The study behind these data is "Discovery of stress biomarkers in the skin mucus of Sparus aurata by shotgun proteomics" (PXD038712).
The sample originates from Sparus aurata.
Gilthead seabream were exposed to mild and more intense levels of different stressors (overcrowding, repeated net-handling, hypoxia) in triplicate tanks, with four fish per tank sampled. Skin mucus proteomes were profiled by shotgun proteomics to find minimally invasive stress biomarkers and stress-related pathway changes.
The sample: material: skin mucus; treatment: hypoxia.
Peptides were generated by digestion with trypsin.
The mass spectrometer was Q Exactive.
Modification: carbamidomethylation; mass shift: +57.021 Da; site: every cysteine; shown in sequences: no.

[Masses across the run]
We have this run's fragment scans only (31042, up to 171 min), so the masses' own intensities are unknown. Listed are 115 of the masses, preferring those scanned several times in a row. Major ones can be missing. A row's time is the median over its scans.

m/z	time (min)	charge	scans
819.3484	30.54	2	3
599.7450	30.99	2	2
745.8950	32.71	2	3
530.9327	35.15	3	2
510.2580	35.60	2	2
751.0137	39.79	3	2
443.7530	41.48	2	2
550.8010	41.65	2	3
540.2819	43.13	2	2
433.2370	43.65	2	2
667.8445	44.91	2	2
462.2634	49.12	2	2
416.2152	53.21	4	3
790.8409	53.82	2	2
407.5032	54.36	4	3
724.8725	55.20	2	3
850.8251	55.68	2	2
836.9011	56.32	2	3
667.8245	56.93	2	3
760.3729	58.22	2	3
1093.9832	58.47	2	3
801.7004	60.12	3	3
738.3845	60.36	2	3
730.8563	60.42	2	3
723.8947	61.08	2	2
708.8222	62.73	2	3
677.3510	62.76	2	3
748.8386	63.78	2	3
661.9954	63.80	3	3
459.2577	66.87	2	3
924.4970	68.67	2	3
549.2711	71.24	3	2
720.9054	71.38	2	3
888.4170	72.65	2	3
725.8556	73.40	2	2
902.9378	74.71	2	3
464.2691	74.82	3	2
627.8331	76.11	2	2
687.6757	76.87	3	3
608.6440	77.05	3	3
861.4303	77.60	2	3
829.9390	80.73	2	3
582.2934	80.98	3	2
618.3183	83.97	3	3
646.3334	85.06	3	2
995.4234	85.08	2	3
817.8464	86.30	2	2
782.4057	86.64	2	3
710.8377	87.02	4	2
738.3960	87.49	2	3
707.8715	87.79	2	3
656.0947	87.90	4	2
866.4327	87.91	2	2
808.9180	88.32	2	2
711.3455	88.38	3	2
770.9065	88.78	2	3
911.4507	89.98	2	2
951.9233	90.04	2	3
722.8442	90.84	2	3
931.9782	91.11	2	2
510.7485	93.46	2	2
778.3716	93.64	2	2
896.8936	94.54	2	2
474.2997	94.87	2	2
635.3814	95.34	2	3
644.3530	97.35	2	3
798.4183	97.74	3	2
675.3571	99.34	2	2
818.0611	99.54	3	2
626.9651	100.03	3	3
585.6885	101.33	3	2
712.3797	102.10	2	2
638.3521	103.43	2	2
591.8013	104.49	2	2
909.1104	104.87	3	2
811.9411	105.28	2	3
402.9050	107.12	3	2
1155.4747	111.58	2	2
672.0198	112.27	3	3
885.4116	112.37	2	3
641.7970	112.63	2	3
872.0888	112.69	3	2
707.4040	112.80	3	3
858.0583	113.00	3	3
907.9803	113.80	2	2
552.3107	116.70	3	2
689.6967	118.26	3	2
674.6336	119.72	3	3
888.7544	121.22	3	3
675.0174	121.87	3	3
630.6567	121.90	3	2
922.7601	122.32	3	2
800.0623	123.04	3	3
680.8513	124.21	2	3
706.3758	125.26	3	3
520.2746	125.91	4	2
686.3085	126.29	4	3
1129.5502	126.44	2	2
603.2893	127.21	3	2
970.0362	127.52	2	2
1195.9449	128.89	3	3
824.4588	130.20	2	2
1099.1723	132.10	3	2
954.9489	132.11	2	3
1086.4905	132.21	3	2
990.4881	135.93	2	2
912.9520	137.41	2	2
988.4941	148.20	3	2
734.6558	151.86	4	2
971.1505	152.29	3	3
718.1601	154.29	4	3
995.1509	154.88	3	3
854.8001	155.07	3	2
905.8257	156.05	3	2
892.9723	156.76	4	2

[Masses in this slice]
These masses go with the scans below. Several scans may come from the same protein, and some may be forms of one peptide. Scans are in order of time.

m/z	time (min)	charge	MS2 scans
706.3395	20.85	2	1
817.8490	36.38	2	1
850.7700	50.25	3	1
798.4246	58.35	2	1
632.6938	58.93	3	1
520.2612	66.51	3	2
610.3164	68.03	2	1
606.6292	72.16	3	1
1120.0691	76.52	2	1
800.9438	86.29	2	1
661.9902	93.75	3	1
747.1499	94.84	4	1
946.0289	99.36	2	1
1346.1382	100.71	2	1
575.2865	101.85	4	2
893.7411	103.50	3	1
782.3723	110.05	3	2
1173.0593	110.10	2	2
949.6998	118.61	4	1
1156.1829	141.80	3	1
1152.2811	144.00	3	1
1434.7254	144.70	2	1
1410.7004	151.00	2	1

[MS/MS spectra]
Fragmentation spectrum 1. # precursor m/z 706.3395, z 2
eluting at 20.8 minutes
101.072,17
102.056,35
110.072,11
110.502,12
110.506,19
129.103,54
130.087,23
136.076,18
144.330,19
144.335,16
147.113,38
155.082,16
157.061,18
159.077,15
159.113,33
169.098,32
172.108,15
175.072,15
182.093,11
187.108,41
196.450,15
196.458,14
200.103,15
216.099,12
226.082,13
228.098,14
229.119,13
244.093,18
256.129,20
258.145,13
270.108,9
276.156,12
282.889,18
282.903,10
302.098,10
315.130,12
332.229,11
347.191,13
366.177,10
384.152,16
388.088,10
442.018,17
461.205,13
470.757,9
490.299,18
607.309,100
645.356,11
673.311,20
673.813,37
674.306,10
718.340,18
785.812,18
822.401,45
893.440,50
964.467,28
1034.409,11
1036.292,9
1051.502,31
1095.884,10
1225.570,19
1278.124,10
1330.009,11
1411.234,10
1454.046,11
Matched peaks: 147.113 is y1+ +K, 276.156 is y2+ +E, 347.191 is y3+ +A, 607.309 is y5+ +PY, 822.401 is y7+ +SQ, 893.440 is y8+ +A, 964.467 is y9+ +A, 1051.502 is y10+ +S, 1225.570 is y12+ +SS, 187.108 is b2+ +VS, 129.103 is y1-H2O+, 130.087 is y1-NH3+, 258.145 is y2-H2O+, 718.340 is y6-NH3+, 169.098 is b2-H2O+, 256.129 is b3-H2O+, 159.113 is a2+, 157.061 is int(SS-H2O), 159.077 is int(SA), 175.072 is int(SS), 216.099 is int(SQ), 461.205 is int(PYAE), 101.072 is imm Q, 102.056 is imm E, 136.076 is imm Y
Best match: VSSSSAASQPYAEK - near certain, 99%

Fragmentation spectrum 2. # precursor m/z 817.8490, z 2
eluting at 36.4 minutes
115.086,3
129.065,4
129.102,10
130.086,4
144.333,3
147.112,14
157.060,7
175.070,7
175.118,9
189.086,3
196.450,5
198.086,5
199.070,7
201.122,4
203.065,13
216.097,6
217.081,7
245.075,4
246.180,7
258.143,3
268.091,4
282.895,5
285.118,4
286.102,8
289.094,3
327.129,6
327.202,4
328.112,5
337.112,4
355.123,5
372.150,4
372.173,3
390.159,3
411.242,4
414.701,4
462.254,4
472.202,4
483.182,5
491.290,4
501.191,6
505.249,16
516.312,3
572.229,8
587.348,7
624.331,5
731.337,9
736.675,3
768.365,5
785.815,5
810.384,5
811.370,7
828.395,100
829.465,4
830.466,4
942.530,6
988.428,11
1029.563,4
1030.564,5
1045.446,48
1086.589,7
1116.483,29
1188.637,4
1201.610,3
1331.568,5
Matched peaks: 175.118 is y1+ +R, 505.249 is y4+ +GSW, 731.337 is y6+ +PE, 828.395 is y7+ +P, 414.701 is y7++, 988.428 is y8+ +C, 1045.446 is y9+ +G, 1116.483 is y10+ +A, 1331.568 is y12+ +SQ, 217.081 is b2+ +ES, 810.384 is y7-H2O+, 811.370 is y7-NH3+, 199.070 is b2-H2O+, 286.102 is b3-H2O+, 501.191 is b5-H2O+, 572.229 is b6-H2O+, 189.086 is a2+, 129.065 is int(AG), 157.060 is int(SS-H2O), 175.070 is int(SS), 198.086 is int(SQ-H2O), 216.097 is int(SQ), 289.094 is int(AGC), 390.159 is int(SSSQ)
Best match: ESSSQAGCPPEGSWR - near certain, 99%

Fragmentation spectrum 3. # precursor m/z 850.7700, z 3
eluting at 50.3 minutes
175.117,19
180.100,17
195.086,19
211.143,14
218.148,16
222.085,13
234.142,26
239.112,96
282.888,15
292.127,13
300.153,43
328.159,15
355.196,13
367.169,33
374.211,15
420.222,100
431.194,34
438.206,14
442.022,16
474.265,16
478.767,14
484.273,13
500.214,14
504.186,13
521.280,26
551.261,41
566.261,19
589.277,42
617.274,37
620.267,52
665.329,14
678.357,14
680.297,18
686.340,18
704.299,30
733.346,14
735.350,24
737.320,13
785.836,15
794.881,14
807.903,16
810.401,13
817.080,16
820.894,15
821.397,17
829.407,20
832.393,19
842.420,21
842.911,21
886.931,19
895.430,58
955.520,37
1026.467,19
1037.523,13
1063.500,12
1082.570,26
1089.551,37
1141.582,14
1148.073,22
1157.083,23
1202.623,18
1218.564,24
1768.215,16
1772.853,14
Matched peaks: 218.148 is y2+ +AK, 474.265 is y4+ +QQ, 686.340 is y6+ +PD, 955.520 is y8+ +LR, 1141.582 is y10+ +AD, 1772.853 is y16+, 886.931 is y16++, 817.080 is y22+++, 239.112 is b2+ +TH, 367.169 is b3+ +Q, 438.206 is b4+ +A, 566.261 is b5+ +Q, 665.329 is b6+ +V, 1148.073 is y21-NH3++, 300.153 is int(ADL), 328.159 is int(QAQ)
Best match: THQAQVITAETTQADLRPDQQAK - near certain, 99%

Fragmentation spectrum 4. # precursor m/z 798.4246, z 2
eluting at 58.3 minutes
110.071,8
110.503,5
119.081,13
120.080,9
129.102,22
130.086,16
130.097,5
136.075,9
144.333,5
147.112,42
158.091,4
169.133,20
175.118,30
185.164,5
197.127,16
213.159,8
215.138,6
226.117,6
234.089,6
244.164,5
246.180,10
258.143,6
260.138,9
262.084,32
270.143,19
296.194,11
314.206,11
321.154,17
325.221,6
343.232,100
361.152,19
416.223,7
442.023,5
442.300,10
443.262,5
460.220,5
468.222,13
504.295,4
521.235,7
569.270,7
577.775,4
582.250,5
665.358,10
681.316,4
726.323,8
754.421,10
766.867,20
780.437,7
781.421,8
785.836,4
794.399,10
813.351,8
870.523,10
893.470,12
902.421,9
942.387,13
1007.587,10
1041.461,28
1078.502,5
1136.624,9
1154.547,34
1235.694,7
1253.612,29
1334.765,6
Matched peaks: 147.112 is y1+ +K, 246.180 is y2+ +V, 343.232 is y3+ +P, 442.300 is y4+ +V, 870.523 is y8+, 1007.587 is y9+ +H, 504.295 is y9++, 1136.624 is y10+ +E, 1235.694 is y11+ +V, 1334.765 is y12+ +V, 262.084 is b2+ +TC, 361.152 is b3+ +V, 460.220 is b4+ +V, 726.323 is b6+ +EH, 813.351 is b7+ +S, 942.387 is b8+ +E, 1041.461 is b9+ +V, 521.235 is b9++, 1154.547 is b10+ +L, 577.775 is b10++, 1253.612 is b11+ +V, 129.102 is y1-H2O+, 130.086 is y1-NH3+, 325.221 is y3-H2O+, 234.089 is a2+, 169.133 is int(VP-CO), 185.164 is int(VL-CO), 197.127 is int(VP), 213.159 is int(VL), 296.194 is int(VPV), 110.071 is imm H
Best match: TCVVEHSEVLVPVK - near certain, 99%

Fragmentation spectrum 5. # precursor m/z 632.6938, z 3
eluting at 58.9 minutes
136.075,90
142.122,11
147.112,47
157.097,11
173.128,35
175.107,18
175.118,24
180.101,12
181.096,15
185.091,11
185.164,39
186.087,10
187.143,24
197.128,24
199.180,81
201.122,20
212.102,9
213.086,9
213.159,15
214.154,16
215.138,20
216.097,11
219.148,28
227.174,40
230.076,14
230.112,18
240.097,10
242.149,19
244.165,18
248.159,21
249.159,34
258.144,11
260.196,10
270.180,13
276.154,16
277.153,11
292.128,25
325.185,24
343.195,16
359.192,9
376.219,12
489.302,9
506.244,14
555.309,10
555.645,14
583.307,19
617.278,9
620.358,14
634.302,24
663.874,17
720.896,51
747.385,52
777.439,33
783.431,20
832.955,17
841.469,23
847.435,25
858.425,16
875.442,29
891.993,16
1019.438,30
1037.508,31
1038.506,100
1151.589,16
Matched peaks: 147.112 is y1+ +K, 248.159 is y2+ +T, 376.219 is y3+ +Q, 489.302 is y4+ +L, 620.358 is y11++, 663.874 is y12++ +S, 720.896 is y13++ +N, 777.439 is y14++ +I, 841.469 is y15++ +Q, 891.993 is y16++ +T, 215.138 is b2+ +LT, 343.195 is b3+ +Q, 359.192 is y3-NH3+, 180.101 is y3-NH3++, 832.955 is y15-NH3++, 197.128 is b2-H2O+, 325.185 is b3-H2O+, 187.143 is a2+
Best match: LTQINSGRPVQNVLQTK - near certain, 99%
Likely also present: ILYQLQETEK (2+, m/z 632.84): 227.174 is b2+, 276.154 is y2+, 506.244 is y4+, 634.302 is y5+, 747.385 is y6+, 875.442 is y7+, 1038.506 is y8+, 1151.589 is y9+

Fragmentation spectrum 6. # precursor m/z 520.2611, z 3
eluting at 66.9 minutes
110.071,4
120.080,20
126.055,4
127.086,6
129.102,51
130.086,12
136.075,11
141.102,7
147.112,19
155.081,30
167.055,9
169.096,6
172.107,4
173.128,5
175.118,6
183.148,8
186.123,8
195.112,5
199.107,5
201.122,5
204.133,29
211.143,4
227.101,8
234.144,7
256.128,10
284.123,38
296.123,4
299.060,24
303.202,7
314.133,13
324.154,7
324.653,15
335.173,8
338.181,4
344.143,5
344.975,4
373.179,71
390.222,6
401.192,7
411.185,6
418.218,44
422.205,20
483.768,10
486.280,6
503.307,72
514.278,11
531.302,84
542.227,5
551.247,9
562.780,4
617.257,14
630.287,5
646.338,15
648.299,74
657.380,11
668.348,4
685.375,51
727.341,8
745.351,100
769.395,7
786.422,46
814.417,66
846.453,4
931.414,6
Matched peaks: 147.112 is y1+ +K, 204.133 is y2+ +G, 335.173 is y3+ +M, 422.205 is y4+ +S, 551.247 is y5+ +E, 648.299 is y6+ +P, 324.653 is y6++, 745.351 is y7+ +P, 373.179 is y7++, 931.414 is y9+ +GE, 418.218 is b3+ +RFN, 531.302 is b4+ +L, 685.375 is b6+ +PG, 814.417 is b7+ +E, 129.102 is y1-H2O+, 130.086 is y1-NH3+, 186.123 is y2-H2O+, 630.287 is y6-H2O+, 727.341 is y7-H2O+, 401.192 is b3-NH3+, 514.278 is b4-NH3+, 668.348 is b6-NH3+, 390.222 is a3+, 503.307 is a4+, 657.380 is a6+, 786.422 is a7+, 127.086 is int(PG-CO), 155.081 is int(PG), 183.148 is int(LP-CO), 195.112 is int(PP), 199.107 is int(EP-CO), 211.143 is int(LP), 227.101 is int(EP), 284.123 is int(PGE), 296.123 is int(PES-H2O), 314.133 is int(PES), 324.154 is int(EPP), 411.185 is int(PPES), 542.227 is int(PPESM), 120.080 is imm F
Best match: RFNLPGEPPESMGK - near certain, 99%

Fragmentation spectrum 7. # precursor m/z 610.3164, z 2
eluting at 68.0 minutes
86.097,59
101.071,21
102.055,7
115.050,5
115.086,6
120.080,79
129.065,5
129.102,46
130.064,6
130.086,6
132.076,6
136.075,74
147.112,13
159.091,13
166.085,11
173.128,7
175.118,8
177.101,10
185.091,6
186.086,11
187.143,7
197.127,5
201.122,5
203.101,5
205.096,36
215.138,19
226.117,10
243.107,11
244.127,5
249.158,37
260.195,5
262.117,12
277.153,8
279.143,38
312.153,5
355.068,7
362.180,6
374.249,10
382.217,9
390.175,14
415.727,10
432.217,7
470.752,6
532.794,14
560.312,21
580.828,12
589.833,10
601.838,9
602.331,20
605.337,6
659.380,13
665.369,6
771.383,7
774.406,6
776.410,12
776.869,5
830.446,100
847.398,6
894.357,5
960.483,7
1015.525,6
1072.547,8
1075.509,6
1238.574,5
Matched peaks: 166.085 is y1+ +F, 605.337 is y5+, 830.446 is y7+ +PQ, 415.727 is y7++, 1015.525 is y9+ +GQ, 1072.547 is y10+ +G, 205.096 is b2+ +FG, 262.117 is b3+ +G, 390.175 is b4+ +Q, 771.383 is b7+ +PQR, 470.752 is y8-H2O++, 177.101 is a2+, 362.180 is a4+, 243.107 is int(GGQ), 382.217 is int(PQR), 665.369 is int(PQRPSV), 101.071 is imm Q, 120.080 is imm F
Best match: FGGQPQRPSVF - near certain, 99%

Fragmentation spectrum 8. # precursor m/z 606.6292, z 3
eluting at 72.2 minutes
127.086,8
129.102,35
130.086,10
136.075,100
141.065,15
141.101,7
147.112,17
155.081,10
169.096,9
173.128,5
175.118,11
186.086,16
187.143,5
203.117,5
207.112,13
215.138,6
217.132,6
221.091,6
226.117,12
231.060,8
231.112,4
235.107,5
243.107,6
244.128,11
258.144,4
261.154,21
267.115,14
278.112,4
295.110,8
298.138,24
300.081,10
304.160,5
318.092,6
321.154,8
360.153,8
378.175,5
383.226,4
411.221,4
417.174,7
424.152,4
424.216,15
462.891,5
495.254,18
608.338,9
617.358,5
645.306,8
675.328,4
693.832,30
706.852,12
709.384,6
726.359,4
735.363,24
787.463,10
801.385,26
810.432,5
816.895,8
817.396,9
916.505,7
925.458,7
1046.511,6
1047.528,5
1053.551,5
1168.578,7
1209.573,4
Matched peaks: 147.112 is y1+ +K, 261.154 is y2+ +N, 424.216 is y3+ +Y, 495.254 is y4+ +A, 608.338 is y5+ +L, 709.384 is y6+ +T, 810.432 is y7+ +T, 925.458 is y8+ +D, 1053.551 is y9+ +K, 1168.578 is y10+ +D, 706.852 is y12++ +PF, 735.363 is y13++ +G, 816.895 is y14++ +Y, 186.086 is b3+ +GGA, 129.102 is y1-H2O+, 130.086 is y1-NH3+, 244.128 is y2-NH3+, 726.359 is y13-H2O++, 127.086 is int(GP-CO), 155.081 is int(GP), 187.143 is int(TL-CO), 207.112 is int(AY-CO), 215.138 is int(TL), 221.091 is int(YG), 235.107 is int(AY), 278.112 is int(YN), 360.153 is int(PFD), 417.174 is int(GPFD), 136.075 is imm Y, 817.396 is y14++ isotope
Best match: GGAYGPFDKDTTLAYNK - near certain, 99%

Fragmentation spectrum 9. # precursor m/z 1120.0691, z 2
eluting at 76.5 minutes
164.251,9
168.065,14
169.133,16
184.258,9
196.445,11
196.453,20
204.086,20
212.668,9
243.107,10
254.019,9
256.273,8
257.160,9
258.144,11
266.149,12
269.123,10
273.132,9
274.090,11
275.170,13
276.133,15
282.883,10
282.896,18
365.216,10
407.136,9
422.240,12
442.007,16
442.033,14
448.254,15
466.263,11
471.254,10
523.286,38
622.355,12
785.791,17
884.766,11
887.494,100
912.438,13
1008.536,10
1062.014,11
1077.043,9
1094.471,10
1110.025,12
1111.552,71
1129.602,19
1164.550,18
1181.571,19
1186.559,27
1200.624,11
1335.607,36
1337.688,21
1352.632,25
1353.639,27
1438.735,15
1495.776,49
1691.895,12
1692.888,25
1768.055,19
Matched peaks: 275.170 is y2+ +QK, 422.240 is y3+ +F, 523.286 is y4+ +T, 622.355 is y5+ +V, 887.494 is y8+ +PPA, 1129.602 is y11+ +AGN, 1200.624 is y12+ +A, 1337.688 is y13+ +H, 1438.735 is y14+ +T, 471.254 is b4+, 1181.571 is b11+, 1352.632 is b13+ +GN, 257.160 is y2-H2O+, 258.144 is y2-NH3+, 1164.550 is b11-NH3+, 1335.607 is b13-NH3+, 1111.552 is precursor-NH3++, 243.107 is int(AGN), 266.149 is int(PPA), 269.123 is int(GNP), 276.133 is int(FQ), 365.216 is int(PPAV), 466.263 is int(PPAVT), 1353.639 is b13+ isotope
Best match: QTIQCAVTHAAGNPPAVTFQK - near certain, 99%

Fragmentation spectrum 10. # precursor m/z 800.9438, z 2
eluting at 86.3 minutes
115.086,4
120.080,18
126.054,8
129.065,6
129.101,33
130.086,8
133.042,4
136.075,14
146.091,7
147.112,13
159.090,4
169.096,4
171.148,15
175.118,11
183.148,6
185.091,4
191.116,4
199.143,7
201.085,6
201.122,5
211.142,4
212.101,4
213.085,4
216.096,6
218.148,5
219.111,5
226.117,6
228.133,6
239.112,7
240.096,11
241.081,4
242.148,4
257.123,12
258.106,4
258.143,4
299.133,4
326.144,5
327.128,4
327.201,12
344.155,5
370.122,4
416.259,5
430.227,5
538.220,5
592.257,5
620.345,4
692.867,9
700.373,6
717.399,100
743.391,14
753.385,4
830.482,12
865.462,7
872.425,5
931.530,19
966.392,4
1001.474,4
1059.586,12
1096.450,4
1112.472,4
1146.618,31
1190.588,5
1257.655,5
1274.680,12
Matched peaks: 175.118 is y1+ +R, 416.259 is y3+ +LQ, 620.345 is y5+ +GF, 717.399 is y6+ +P, 830.482 is y7+ +I, 931.530 is y8+ +T, 1059.586 is y9+ +Q, 1146.618 is y10+ +S, 1274.680 is y11+ +Q, 199.143 is b2+ +VV, 327.201 is b3+ +Q, 700.373 is y6-NH3+, 1257.655 is y11-NH3+, 692.867 is y12-H2O++, 753.385 is b7-H2O+, 171.148 is a2+, 183.148 is int(IP-CO), 211.142 is int(IP), 216.096 is int(QS), 228.133 is int(VQ), 242.148 is int(LQ), 257.123 is int(QQ), 326.144 is int(QQS-H2O), 344.155 is int(QQS), 430.227 is int(SQTI), 120.080 is imm F
Best match: VVQQSQTIPGFLQR - near certain, 99%

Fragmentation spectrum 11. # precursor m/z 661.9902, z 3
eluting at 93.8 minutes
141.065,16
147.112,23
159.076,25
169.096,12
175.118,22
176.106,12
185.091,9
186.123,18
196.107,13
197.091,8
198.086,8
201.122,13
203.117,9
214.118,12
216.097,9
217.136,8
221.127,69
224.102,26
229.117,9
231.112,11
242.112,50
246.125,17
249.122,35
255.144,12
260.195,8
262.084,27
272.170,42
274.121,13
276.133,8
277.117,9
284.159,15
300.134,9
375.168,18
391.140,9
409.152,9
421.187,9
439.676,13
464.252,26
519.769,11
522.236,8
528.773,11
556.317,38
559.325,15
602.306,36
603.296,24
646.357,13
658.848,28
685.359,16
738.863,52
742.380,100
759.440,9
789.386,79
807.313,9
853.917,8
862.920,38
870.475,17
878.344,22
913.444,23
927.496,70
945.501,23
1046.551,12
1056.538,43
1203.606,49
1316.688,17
Matched peaks: 175.118 is y1+ +R, 272.170 is y2+ +P, 556.317 is y5+ +GNI, 685.359 is y6+ +E, 742.380 is y7+ +G, 870.475 is y8+ +K, 927.496 is y9+ +G, 464.252 is y9++, 1056.538 is y10+ +E, 528.773 is y10++, 1203.606 is y11+ +F, 602.306 is y11++, 1316.688 is y12+ +L, 658.848 is y12++, 738.863 is y13++ +C, 789.386 is y14++ +T, 862.920 is y15++ +F, 913.444 is y16++ +T, 159.076 is b2+ +GT, 255.144 is y2-NH3+, 519.769 is y10-H2O++, 853.917 is y15-H2O++, 141.065 is b2-H2O+, 242.112 is b3-H2O+, 186.123 is int(GK), 221.127 is int(TF-CO), 231.112 is int(TF-H2O), 246.125 is int(CL-CO), 249.122 is int(TF), 262.084 is int(TC), 274.121 is int(CL), 277.117 is int(FE), 375.168 is int(TCL), 391.140 is int(FTC-H2O), 409.152 is int(FTC), 421.187 is int(CLF), 522.236 is int(FTCL)
Best match: GTTFTCLFEGKGEGNIPR - near certain, 99%

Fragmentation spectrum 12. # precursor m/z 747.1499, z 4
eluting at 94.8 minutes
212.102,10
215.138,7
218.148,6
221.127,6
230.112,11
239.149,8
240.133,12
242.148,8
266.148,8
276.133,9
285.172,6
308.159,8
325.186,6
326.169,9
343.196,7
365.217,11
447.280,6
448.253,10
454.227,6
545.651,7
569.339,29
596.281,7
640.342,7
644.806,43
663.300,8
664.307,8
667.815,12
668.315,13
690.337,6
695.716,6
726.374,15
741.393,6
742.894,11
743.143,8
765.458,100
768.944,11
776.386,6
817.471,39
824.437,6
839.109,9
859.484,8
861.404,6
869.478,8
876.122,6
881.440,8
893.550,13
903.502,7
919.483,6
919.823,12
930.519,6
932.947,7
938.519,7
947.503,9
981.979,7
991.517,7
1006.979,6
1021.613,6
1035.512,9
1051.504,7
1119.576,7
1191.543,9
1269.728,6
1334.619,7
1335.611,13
Matched peaks: 569.339 is y5+, 285.172 is y5++, 765.458 is y7+ +PV, 893.550 is y8+ +K, 447.280 is y8++, 1021.613 is y9+ +Q, 1269.728 is y11+ +TF, 768.944 is y14++ +PAV, 817.471 is y15++ +P, 938.519 is y18++ +AGN, 839.109 is y24+++, 919.483 is y26+++ +IQ, 230.112 is b2+ +QT, 343.196 is b3+ +I, 212.102 is b2-H2O+, 325.186 is b3-H2O+, 326.169 is b3-NH3+, 454.227 is b4-NH3+, 1334.619 is b13-H2O+, 1335.611 is b13-NH3+, 667.815 is b13-H2O++, 742.894 is precursor-NH3++++, 215.138 is int(TI), 242.148 is int(IQ), 266.148 is int(PPA), 276.133 is int(FQ), 365.217 is int(PPAV), 668.315 is b13-H2O++ isotope, 743.143 is precursor-NH3++++ isotope, 919.823 is y26+++ isotope
Best match: QTIQCAVTHAAGNPPAVTFQKPVPPISR - very likely, 90%

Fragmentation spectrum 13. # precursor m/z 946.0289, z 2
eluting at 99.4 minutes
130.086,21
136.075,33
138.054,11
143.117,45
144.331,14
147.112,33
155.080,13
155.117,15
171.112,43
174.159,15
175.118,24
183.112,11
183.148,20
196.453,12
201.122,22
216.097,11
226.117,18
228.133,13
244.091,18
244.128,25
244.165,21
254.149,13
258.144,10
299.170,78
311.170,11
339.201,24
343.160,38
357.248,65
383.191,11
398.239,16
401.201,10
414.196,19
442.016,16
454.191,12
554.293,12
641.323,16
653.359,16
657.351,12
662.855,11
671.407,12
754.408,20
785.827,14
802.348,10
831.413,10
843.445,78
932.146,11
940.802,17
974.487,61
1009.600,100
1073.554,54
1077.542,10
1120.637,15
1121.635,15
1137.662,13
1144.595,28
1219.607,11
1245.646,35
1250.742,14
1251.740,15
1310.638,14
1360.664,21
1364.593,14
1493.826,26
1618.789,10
Matched peaks: 147.112 is y1+ +K, 357.248 is y3+ +PI, 671.407 is y7+, 1009.600 is y10+ +PLQ, 1137.662 is y11+ +Q, 1250.742 is y12+ +L, 1493.826 is y14+ +DQ, 171.112 is b2+ +AV, 299.170 is b3+ +Q, 398.239 is b4+ +V, 641.323 is b6+ +DQ, 754.408 is b7+ +L, 130.086 is y1-NH3+, 1120.637 is y11-NH3+, 143.117 is a2+, 216.097 is int(SGA), 228.133 is int(GAV), 339.201 is int(LQP), 343.160 is int(QVD), 554.293 is int(PLQSGA), 1121.635 is y11-NH3+ isotope, 1251.740 is y12+ isotope
Best match: AVQVDQLQPLQSGAVPIK - very likely, 90%

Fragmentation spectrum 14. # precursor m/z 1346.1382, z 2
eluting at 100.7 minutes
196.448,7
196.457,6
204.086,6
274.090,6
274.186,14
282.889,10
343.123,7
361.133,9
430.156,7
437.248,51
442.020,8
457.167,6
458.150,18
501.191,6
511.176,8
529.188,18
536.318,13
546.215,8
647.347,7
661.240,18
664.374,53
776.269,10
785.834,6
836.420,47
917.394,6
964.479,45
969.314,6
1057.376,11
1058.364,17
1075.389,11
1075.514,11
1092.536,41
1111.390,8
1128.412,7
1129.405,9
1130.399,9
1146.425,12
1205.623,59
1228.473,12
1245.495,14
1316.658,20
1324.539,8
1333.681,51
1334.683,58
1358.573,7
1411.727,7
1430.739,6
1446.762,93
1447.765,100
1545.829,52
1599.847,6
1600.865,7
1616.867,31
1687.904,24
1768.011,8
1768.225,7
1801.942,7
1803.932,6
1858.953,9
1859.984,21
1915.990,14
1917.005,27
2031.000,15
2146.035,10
Matched peaks: 274.186 is y2+ +VR, 437.248 is y3+ +Y, 536.318 is y4+ +V, 664.374 is y5+ +Q, 836.420 is y7+ +GD, 964.479 is y8+ +Q, 1092.536 is y9+ +Q, 1205.623 is y10+ +L, 1333.681 is y11+ +Q, 1446.762 is y12+ +L, 1545.829 is y13+ +V, 1616.867 is y14+ +A, 1687.904 is y15+ +A, 1801.942 is y16+ +N, 1858.953 is y17+ +G, 1915.990 is y18+ +G, 2031.000 is y19+ +N(+0.98), 2146.035 is y20+ +D, 361.133 is b4+, 546.215 is b6+ +NA, 661.240 is b7+ +D, 776.269 is b8+ +N(+0.98), 1075.389 is b12+, 1146.425 is b13+ +A, 1245.495 is b14+ +V, 1358.573 is b15+ +L, 647.347 is y5-NH3+, 1075.514 is y9-NH3+, 1316.658 is y11-NH3+, 1599.847 is y14-NH3+, 343.123 is b4-H2O+, 457.167 is b5-H2O+, 458.150 is b5-NH3+, 529.188 is b6-NH3+, 1057.376 is b12-H2O+, 1058.364 is b12-NH3+, 1128.412 is b13-H2O+, 1129.405 is b13-NH3+, 1228.473 is b14-NH3+, 1130.399 is b13-NH3+ isotope, 1334.683 is y11+ isotope, 1447.765 is y12+ isotope, 1917.005 is y18+ isotope
Best match: TGSDNADN(+0.98)GGNAAVLQLQQGDQVYVR - near certain, 99%

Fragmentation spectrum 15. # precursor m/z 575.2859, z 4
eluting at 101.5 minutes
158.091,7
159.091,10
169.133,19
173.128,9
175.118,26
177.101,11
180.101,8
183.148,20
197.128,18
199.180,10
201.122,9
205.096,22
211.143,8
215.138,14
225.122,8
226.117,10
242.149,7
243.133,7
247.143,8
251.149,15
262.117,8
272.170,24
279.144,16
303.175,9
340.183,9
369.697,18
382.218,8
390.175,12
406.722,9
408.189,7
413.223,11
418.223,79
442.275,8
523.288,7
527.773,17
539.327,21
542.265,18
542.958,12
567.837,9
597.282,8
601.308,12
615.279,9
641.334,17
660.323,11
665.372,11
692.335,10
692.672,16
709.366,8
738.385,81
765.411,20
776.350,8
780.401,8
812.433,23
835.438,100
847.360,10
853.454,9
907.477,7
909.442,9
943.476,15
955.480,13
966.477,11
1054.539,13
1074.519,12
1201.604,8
Against scan 7, this peptide measures about 1078.50 Da heavier. Shared peaks include that scan's b2+, b3+ and b4+.
Matched peaks: 175.118 is y1+ +R, 413.223 is y3+ +HT, 542.265 is y4+ +E, 641.334 is y5+ +V, 738.385 is y6+ +P, 369.697 is y6++, 835.438 is y7+ +P, 418.223 is y7++, 966.477 is y8+ +M, 205.096 is b2+ +FG, 262.117 is b3+ +G, 390.175 is b4+ +Q, 1054.539 is b10+, 527.773 is b10++, 1201.604 is b11+ +F, 601.308 is b11++, 158.091 is y1-NH3+, 177.101 is a2+, 169.133 is int(PV-CO), 197.128 is int(PV), 226.117 is int(QP), 247.143 is int(VF), 382.218 is int(PQR), 665.372 is int(PQRPSV)
Best match: FGGQPQRPSVFMMPPVEHTR - near certain, 99%

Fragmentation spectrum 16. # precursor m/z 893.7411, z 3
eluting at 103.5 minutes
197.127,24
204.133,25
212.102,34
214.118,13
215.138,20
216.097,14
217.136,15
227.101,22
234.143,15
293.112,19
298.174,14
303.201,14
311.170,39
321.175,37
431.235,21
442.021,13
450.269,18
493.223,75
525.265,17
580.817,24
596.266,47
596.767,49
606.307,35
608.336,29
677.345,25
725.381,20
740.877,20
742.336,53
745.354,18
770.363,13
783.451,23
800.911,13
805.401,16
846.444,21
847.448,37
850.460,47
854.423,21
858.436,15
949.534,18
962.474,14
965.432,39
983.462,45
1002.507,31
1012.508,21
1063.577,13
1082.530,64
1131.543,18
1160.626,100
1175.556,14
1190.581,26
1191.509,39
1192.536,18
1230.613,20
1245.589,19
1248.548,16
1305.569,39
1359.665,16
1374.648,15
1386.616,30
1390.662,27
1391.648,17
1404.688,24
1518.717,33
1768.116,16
Matched peaks: 234.143 is y2+ +SK, 321.175 is y3+ +S, 493.223 is y5+ +GD, 606.307 is y6+ +L, 677.345 is y7+ +A, 805.401 is y8+ +Q, 965.432 is y9+ +C, 596.266 is y11++ +PE, 1248.548 is y12+ +G, 1305.569 is y13+ +G, 725.381 is b7+, 854.423 is b8+ +E, 983.462 is b9+ +E, 1082.530 is b10+ +V, 1245.589 is b11+ +Y, 1374.648 is b12+ +E, 212.102 is int(GGP), 596.767 is y11++ isotope
Best match: DGPVEKVEEVYEGGPECQALGDSSK - near certain, 99%

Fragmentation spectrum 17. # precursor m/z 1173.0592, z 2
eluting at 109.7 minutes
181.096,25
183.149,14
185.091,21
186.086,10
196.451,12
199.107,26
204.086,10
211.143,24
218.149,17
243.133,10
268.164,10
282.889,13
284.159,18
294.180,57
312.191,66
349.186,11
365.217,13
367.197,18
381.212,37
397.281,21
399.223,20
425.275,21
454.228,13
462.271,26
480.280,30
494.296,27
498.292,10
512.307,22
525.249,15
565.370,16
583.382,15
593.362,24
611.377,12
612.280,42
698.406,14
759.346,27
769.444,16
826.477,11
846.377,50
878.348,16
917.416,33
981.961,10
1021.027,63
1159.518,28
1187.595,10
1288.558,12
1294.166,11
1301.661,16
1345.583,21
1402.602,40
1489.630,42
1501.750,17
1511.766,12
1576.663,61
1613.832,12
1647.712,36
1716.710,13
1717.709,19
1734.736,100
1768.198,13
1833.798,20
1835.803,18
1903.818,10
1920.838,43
Matched peaks: 218.149 is y2+ +AK, 365.217 is y3+ +F, 525.249 is y4+ +C, 612.280 is y5+ +S, 759.346 is y6+ +F, 846.377 is y7+ +S, 917.416 is y8+ +A, 1159.518 is y10+ +NQ, 1288.558 is y11+ +E, 1345.583 is y12+ +G, 1402.602 is y13+ +G, 1489.630 is y14+ +S, 1576.663 is y15+ +S, 1647.712 is y16+ +A, 1734.736 is y17+ +S, 1833.798 is y18+ +V, 1920.838 is y19+ +S, 211.143 is b2+ +LP, 312.191 is b3+ +T, 425.275 is b4+ +L, 512.307 is b5+ +S, 611.377 is b6+ +V, 698.406 is b7+ +S, 769.444 is b8+ +A, 1716.710 is y17-H2O+, 1717.709 is y17-NH3+, 1903.818 is y19-NH3+, 294.180 is b3-H2O+, 494.296 is b5-H2O+, 593.362 is b6-H2O+, 183.149 is a2+, 397.281 is a4+, 583.382 is a6+, 181.096 is int(PT-H2O), 199.107 is int(PT), 399.223 is int(PTLS), 498.292 is int(PTLSV)
Best match: LPTLSVSASSGGENQASFSCFAK - near certain, 99%

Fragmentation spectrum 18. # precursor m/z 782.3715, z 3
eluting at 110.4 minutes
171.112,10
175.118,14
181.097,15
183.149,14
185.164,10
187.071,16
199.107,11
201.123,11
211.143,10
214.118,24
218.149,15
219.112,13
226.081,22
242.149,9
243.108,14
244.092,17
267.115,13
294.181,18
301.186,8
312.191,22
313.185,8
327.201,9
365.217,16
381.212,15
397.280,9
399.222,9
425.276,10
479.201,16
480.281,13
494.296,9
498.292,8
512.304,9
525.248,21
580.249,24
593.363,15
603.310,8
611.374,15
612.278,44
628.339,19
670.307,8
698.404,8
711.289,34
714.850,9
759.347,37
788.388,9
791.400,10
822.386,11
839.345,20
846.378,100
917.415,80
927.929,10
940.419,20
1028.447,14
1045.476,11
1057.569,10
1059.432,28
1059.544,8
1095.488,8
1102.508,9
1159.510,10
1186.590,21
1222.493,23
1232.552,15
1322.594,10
Same neutral mass as scan 17, in a different charge state. Recurring here: scan 17's y2+, y3+, y4+, y5+, y6+, y7+, y8+ and y10+.
Matched peaks: 218.149 is y2+ +AK, 365.217 is y3+ +F, 525.248 is y4+ +C, 612.278 is y5+ +S, 759.347 is y6+ +F, 846.378 is y7+ +S, 917.415 is y8+ +A, 1045.476 is y9+ +Q, 1159.510 is y10+ +N, 211.143 is b2+ +LP, 312.191 is b3+ +T, 425.276 is b4+ +L, 512.304 is b5+ +S, 611.374 is b6+ +V, 698.404 is b7+ +S, 1186.590 is b13+, 201.123 is y2-NH3+, 1028.447 is y9-NH3+, 294.181 is b3-H2O+, 494.296 is b5-H2O+, 593.363 is b6-H2O+, 183.149 is a2+, 397.280 is a4+, 171.112 is int(PT-CO), 181.097 is int(PT-H2O), 187.071 is int(GE), 199.107 is int(PT), 219.112 is int(FA), 226.081 is int(EN-H2O), 243.108 is int(NQ), 244.092 is int(EN), 399.222 is int(PTLS), 498.292 is int(PTLSV)
Best match: LPTLSVSASSGGENQASFSCFAK - near certain, 99%

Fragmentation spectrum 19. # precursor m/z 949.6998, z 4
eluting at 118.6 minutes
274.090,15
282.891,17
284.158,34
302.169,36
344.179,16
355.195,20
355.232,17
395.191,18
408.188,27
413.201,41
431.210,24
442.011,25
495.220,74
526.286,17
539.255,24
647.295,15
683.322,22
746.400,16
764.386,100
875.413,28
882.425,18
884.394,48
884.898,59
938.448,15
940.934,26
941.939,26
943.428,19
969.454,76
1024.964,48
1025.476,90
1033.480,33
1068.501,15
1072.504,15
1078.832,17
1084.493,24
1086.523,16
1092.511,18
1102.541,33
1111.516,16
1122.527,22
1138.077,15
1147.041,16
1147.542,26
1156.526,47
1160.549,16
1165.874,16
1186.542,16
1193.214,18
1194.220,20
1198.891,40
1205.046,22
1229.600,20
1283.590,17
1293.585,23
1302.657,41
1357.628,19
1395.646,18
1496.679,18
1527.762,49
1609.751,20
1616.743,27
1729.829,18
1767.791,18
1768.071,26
Matched peaks: 408.188 is y3+ +CTK, 495.220 is y4+ +S, 938.448 is y8+, 1025.476 is y9+ +S, 1156.526 is y10+ +M, 1293.585 is y11+ +H, 647.295 is y11++, 1767.791 is y17+, 884.394 is y17++, 940.934 is y18++ +L, 1033.480 is y20++ +QG, 1147.041 is y23++ +GGI, 1283.590 is y26++ +GTD, 1084.493 is y33+++, 1198.891 is y36+++ +TEL, 302.169 is b3+ +SIT, 431.210 is b4+ +E, 969.454 is b10+, 1229.600 is b12+ +LF, 1616.743 is b17+, 1729.829 is b18+ +I, 1024.964 is y20-NH3++, 284.158 is b3-H2O+, 413.201 is b4-H2O+, 526.286 is b5-H2O+, 344.179 is int(ITE), 884.898 is y17++ isotope, 1147.542 is y23++ isotope
Best match: SITELGGSSHLFGTDGGIQGLGGSATTHMSTQTISCTK as its M+1 isotope - likely, 80%; alternatively SITELGGSSHLFGTDGGIQ(+0.98)GLGGSATTHMSTQTISCTK - long shot, 5%
Deamidation and a 13C precursor both add about 1 Da.

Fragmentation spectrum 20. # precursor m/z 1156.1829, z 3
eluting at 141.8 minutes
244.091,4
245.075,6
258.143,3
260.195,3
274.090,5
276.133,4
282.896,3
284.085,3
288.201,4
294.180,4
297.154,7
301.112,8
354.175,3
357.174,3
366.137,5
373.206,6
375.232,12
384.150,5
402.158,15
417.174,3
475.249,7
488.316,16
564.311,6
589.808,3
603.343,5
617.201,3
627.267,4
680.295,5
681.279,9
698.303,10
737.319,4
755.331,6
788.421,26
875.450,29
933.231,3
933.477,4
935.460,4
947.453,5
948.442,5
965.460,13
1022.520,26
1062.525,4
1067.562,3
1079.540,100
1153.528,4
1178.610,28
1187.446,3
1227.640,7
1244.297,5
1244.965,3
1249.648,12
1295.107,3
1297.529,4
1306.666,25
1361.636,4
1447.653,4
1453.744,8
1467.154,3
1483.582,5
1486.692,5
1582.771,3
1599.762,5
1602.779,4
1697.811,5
Matched peaks: 288.201 is y2+ +LR, 375.232 is y3+ +S, 488.316 is y4+ +L, 603.343 is y5+ +D, 788.421 is y7+ +GQ, 875.450 is y8+ +S, 1022.520 is y9+ +F, 1079.540 is y10+ +G, 1178.610 is y11+ +V, 589.808 is y11++, 1249.648 is y12+ +A, 1306.666 is y13+ +G, 1453.744 is y14+ +F, 1582.771 is y15+ +E, 1697.811 is y16+ +D, 301.112 is b3+ +NGE, 402.158 is b4+ +T, 627.267 is b6+ +PQ, 698.303 is b7+ +A, 755.331 is b8+ +G, 965.460 is b10+ +PI, 1153.528 is b12+ +GM, 1062.525 is y10-NH3+, 284.085 is b3-NH3+, 384.150 is b4-H2O+, 680.295 is b7-H2O+, 681.279 is b7-NH3+, 737.319 is b8-H2O+, 947.453 is b10-H2O+, 948.442 is b10-NH3+, 244.091 is int(QD), 245.075 is int(DE), 276.133 is int(FGA), 297.154 is int(PQA), 354.175 is int(PQAG), 357.174 is int(QDL), 564.311 is int(PQAGPI)
Best match: NGETPQAGPIGMDEDGEADEFGAVGFSGQDLSLR - near certain, 99%

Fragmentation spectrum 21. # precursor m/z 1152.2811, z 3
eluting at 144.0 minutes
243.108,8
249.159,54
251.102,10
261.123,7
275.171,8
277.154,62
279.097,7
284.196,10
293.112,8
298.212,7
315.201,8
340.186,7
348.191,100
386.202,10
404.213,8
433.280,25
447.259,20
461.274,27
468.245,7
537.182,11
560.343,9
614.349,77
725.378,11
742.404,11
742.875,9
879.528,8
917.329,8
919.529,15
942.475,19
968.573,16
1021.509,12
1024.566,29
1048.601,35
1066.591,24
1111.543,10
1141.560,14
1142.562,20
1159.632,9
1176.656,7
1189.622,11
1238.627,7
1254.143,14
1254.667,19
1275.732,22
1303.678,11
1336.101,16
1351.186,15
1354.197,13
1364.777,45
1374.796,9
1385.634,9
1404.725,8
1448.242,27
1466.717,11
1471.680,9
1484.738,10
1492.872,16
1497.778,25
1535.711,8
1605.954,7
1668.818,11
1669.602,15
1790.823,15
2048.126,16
Matched peaks: 275.171 is y2+ +QK, 404.213 is y3+ +E, 614.349 is y5+ +PI, 742.404 is y6+ +Q, 968.573 is y8+ +LL, 1364.777 is y12+, 1492.872 is y13+ +K, 1605.954 is y14+ +I, 2048.126 is y18+, 1024.566 is y18++, 1189.622 is y21++ +TND, 1254.143 is y22++ +E, 1303.678 is y23++ +V, 1354.197 is y24++ +T, 1404.725 is y25++ +T, 1448.242 is y26++ +S, 1497.778 is y27++ +V, 277.154 is b2+ +YI, 348.191 is b3+ +A, 461.274 is b4+ +I, 560.343 is b5+ +V, 386.202 is y3-H2O+, 725.378 is y6-NH3+, 249.159 is a2+, 433.280 is a4+, 284.196 is int(AIV), 298.212 is int(IAI), 340.186 is int(PIE), 468.245 is int(QPIE)
Best match: YIAIVSTTVETNDPESEIKPALDLLQPIEQK - near certain, 99%

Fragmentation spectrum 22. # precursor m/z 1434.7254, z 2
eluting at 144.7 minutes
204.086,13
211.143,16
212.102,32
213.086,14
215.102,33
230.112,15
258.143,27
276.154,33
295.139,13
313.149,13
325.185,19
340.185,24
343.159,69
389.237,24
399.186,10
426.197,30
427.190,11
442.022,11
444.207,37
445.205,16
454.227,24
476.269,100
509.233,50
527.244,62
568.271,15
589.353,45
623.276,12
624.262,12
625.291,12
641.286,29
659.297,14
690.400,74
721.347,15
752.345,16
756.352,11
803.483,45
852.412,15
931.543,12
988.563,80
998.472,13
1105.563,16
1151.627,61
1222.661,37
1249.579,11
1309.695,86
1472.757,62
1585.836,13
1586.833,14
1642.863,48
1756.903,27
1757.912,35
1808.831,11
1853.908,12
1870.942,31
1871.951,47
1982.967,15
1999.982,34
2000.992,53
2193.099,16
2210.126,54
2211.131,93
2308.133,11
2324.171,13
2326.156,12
Matched peaks: 276.154 is y2+ +EK, 389.237 is y3+ +L, 476.269 is y4+ +S, 589.353 is y5+ +L, 690.400 is y6+ +T, 803.483 is y7+ +L, 931.543 is y8+ +Q, 988.563 is y9+ +G, 1151.627 is y10+ +Y, 1222.661 is y11+ +A, 1309.695 is y12+ +S, 1472.757 is y13+ +Y, 1585.836 is y14+ +L, 1642.863 is y15+ +G, 1756.903 is y16+ +N, 1870.942 is y17+ +N, 1999.982 is y18+ +E, 2210.126 is y20+ +PI, 1105.563 is y20++, 2324.171 is y21+ +N, 215.102 is b2+ +DV, 343.159 is b3+ +Q, 444.207 is b4+ +T, 659.297 is b6+ +TN, 756.352 is b7+ +P, 998.472 is b9+ +IE, 258.143 is y2-H2O+, 1853.908 is y17-NH3+, 1982.967 is y18-NH3+, 2193.099 is y20-NH3+, 426.197 is b4-H2O+, 527.244 is b5-H2O+, 641.286 is b6-H2O+, 852.412 is b8-NH3+, 211.143 is int(PI), 212.102 is int(NP), 230.112 is int(QT), 295.139 is int(TNP-H2O), 313.149 is int(TNP), 325.185 is int(NPI), 340.185 is int(PIE), 445.205 is int(QTTN), 454.227 is int(NPIE), 568.271 is int(PIENN), 625.291 is int(PIENNG), 1586.833 is y14+ isotope, 1757.912 is y16+ isotope, 1871.951 is y17+ isotope, 2000.992 is y18+ isotope, 2211.131 is y20+ isotope
Best match: DVQTTNPIENNGLYSAYGQLTLSLEK - very likely, 90%

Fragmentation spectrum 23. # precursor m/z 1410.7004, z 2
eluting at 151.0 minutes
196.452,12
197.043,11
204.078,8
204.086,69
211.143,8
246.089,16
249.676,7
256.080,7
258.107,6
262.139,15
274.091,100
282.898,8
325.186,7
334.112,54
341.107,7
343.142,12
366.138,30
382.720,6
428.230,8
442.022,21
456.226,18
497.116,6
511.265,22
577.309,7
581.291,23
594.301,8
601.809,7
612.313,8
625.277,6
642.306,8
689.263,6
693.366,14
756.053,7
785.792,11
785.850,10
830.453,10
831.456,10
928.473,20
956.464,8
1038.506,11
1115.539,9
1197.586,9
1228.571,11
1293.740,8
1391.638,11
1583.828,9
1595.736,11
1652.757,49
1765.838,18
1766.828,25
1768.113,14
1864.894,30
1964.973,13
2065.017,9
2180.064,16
Matched peaks: 262.139 is y2+ +DK, 581.291 is y5+ +GYV, 928.473 is y8+ +SFL, 1228.571 is y11+ +NGE, 1391.638 is y12+ +Y, 1595.736 is y14+ +GF, 1652.757 is y15+ +G, 1765.838 is y16+ +I, 1864.894 is y17+ +V, 2065.017 is y19+ +TV, 246.089 is b2+ +MN, 343.142 is b3+ +P, 456.226 is b4+ +L, 642.306 is b5+ +W, 956.464 is b8+ +NTV, 625.277 is b5-NH3+, 1038.506 is b9-NH3+, 428.230 is a4+, 325.186 is int(NPL), 511.265 is int(NPLW), 612.313 is int(PLWNT), 1766.828 is y16+ isotope
Best match: MNPLWNTVVIGGFYNGESFLGYVDK - very likely, 90%

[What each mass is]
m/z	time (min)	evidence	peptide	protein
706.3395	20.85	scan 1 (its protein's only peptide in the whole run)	VSSSSAASQPYAEK	MLLT1 (rests on one peptide)
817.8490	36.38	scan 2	ESSSQAGCPPEGSWR	LY75
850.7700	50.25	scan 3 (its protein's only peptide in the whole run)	THQAQVITAETTQADLRPDQQAK	Complement component c3b, tandem duplicate 1 (A0A671TD78) (rests on one peptide)
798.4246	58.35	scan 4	TCVVEHSEVLVPVK	Ig-like domain-containing protein (A0A671USN8)
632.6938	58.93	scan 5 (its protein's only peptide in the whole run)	LTQINSGRPVQNVLQTK	PLA2G7 (rests on one peptide)
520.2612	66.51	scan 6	RFNLPGEPPESMGK	GDI2
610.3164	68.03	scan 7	FGGQPQRPSVF	Ig-like domain-containing protein (A0A671USN8)
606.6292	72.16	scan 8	GGAYGPFDKDTTLAYNK	Complement C1q-like protein 4 (A0A671VX03)
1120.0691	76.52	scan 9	QTIQCAVTHAAGNPPAVTFQK	Ig-like domain-containing protein (A0A671USN8)
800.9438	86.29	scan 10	VVQQSQTIPGFLQR	HEATR3
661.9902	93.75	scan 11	GTTFTCLFEGKGEGNIPR	Ig-like domain-containing protein (A0A671USN8)
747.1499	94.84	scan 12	QTIQCAVTHAAGNPPAVTFQKPVPPISR	Ig-like domain-containing protein (A0A671USN8)
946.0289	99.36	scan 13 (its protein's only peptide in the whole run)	AVQVDQLQPLQSGAVPIK	UNC13D (rests on one peptide)
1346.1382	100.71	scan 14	TGSDNADN(+0.98)GGNAAVLQLQQGDQVYVR	Complement C1q-like protein 4 (A0A671VX03)
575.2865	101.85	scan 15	FGGQPQRPSVFMMPPVEHTR	Ig-like domain-containing protein (A0A671USN8)
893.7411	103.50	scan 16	DGPVEKVEEVYEGGPECQALGDSSK	fga
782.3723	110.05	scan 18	LPTLSVSASSGGENQASFSCFAK	Ig-like domain-containing protein (A0A671USN8)
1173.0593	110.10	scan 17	LPTLSVSASSGGENQASFSCFAK	Ig-like domain-containing protein (A0A671USN8)
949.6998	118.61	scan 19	SITELGGSSHLFGTDGGIQGLGGSATTHMSTQTISCTK as its M+1 isotope (uncertain)	fga
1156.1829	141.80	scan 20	NGETPQAGPIGMDEDGEADEFGAVGFSGQDLSLR	VTA1
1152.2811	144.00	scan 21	YIAIVSTTVETNDPESEIKPALDLLQPIEQK	GDI2
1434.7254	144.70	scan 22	DVQTTNPIENNGLYSAYGQLTLSLEK	Ig-like domain-containing protein (A0A671USN8)
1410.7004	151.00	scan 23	MNPLWNTVVIGGFYNGESFLGYVDK	Proteasome subunit beta type-4 (A0A024CHG3)

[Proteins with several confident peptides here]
- Scans 4, 7, 9, 11, 12, 15, 17, 18 and 22: 8 peptides of Ig-like domain-containing protein (A0A671USN8). These scans cover residues 215-265, 321-338, 433-446, 453-472 and 505-530 of its 582 residues.
- Scans 6 and 21: 2 peptides of Rab GDP dissociation inhibitor (GDI2, A0A671WSN2). These scans cover residues 55-68 and 349-379 of its 446 residues.
- Scans 8 and 14: 2 peptides of Complement C1q-like protein 4 (LOC115589661, A0A671VX03). These scans cover residues 18-34 and 91-116 of its 138 residues.
- Scans 16 and 19: 2 peptides of Fibrinogen alpha chain (fga, A0A671UFZ0). These scans cover residues 342-379 and 390-414 of its 723 residues.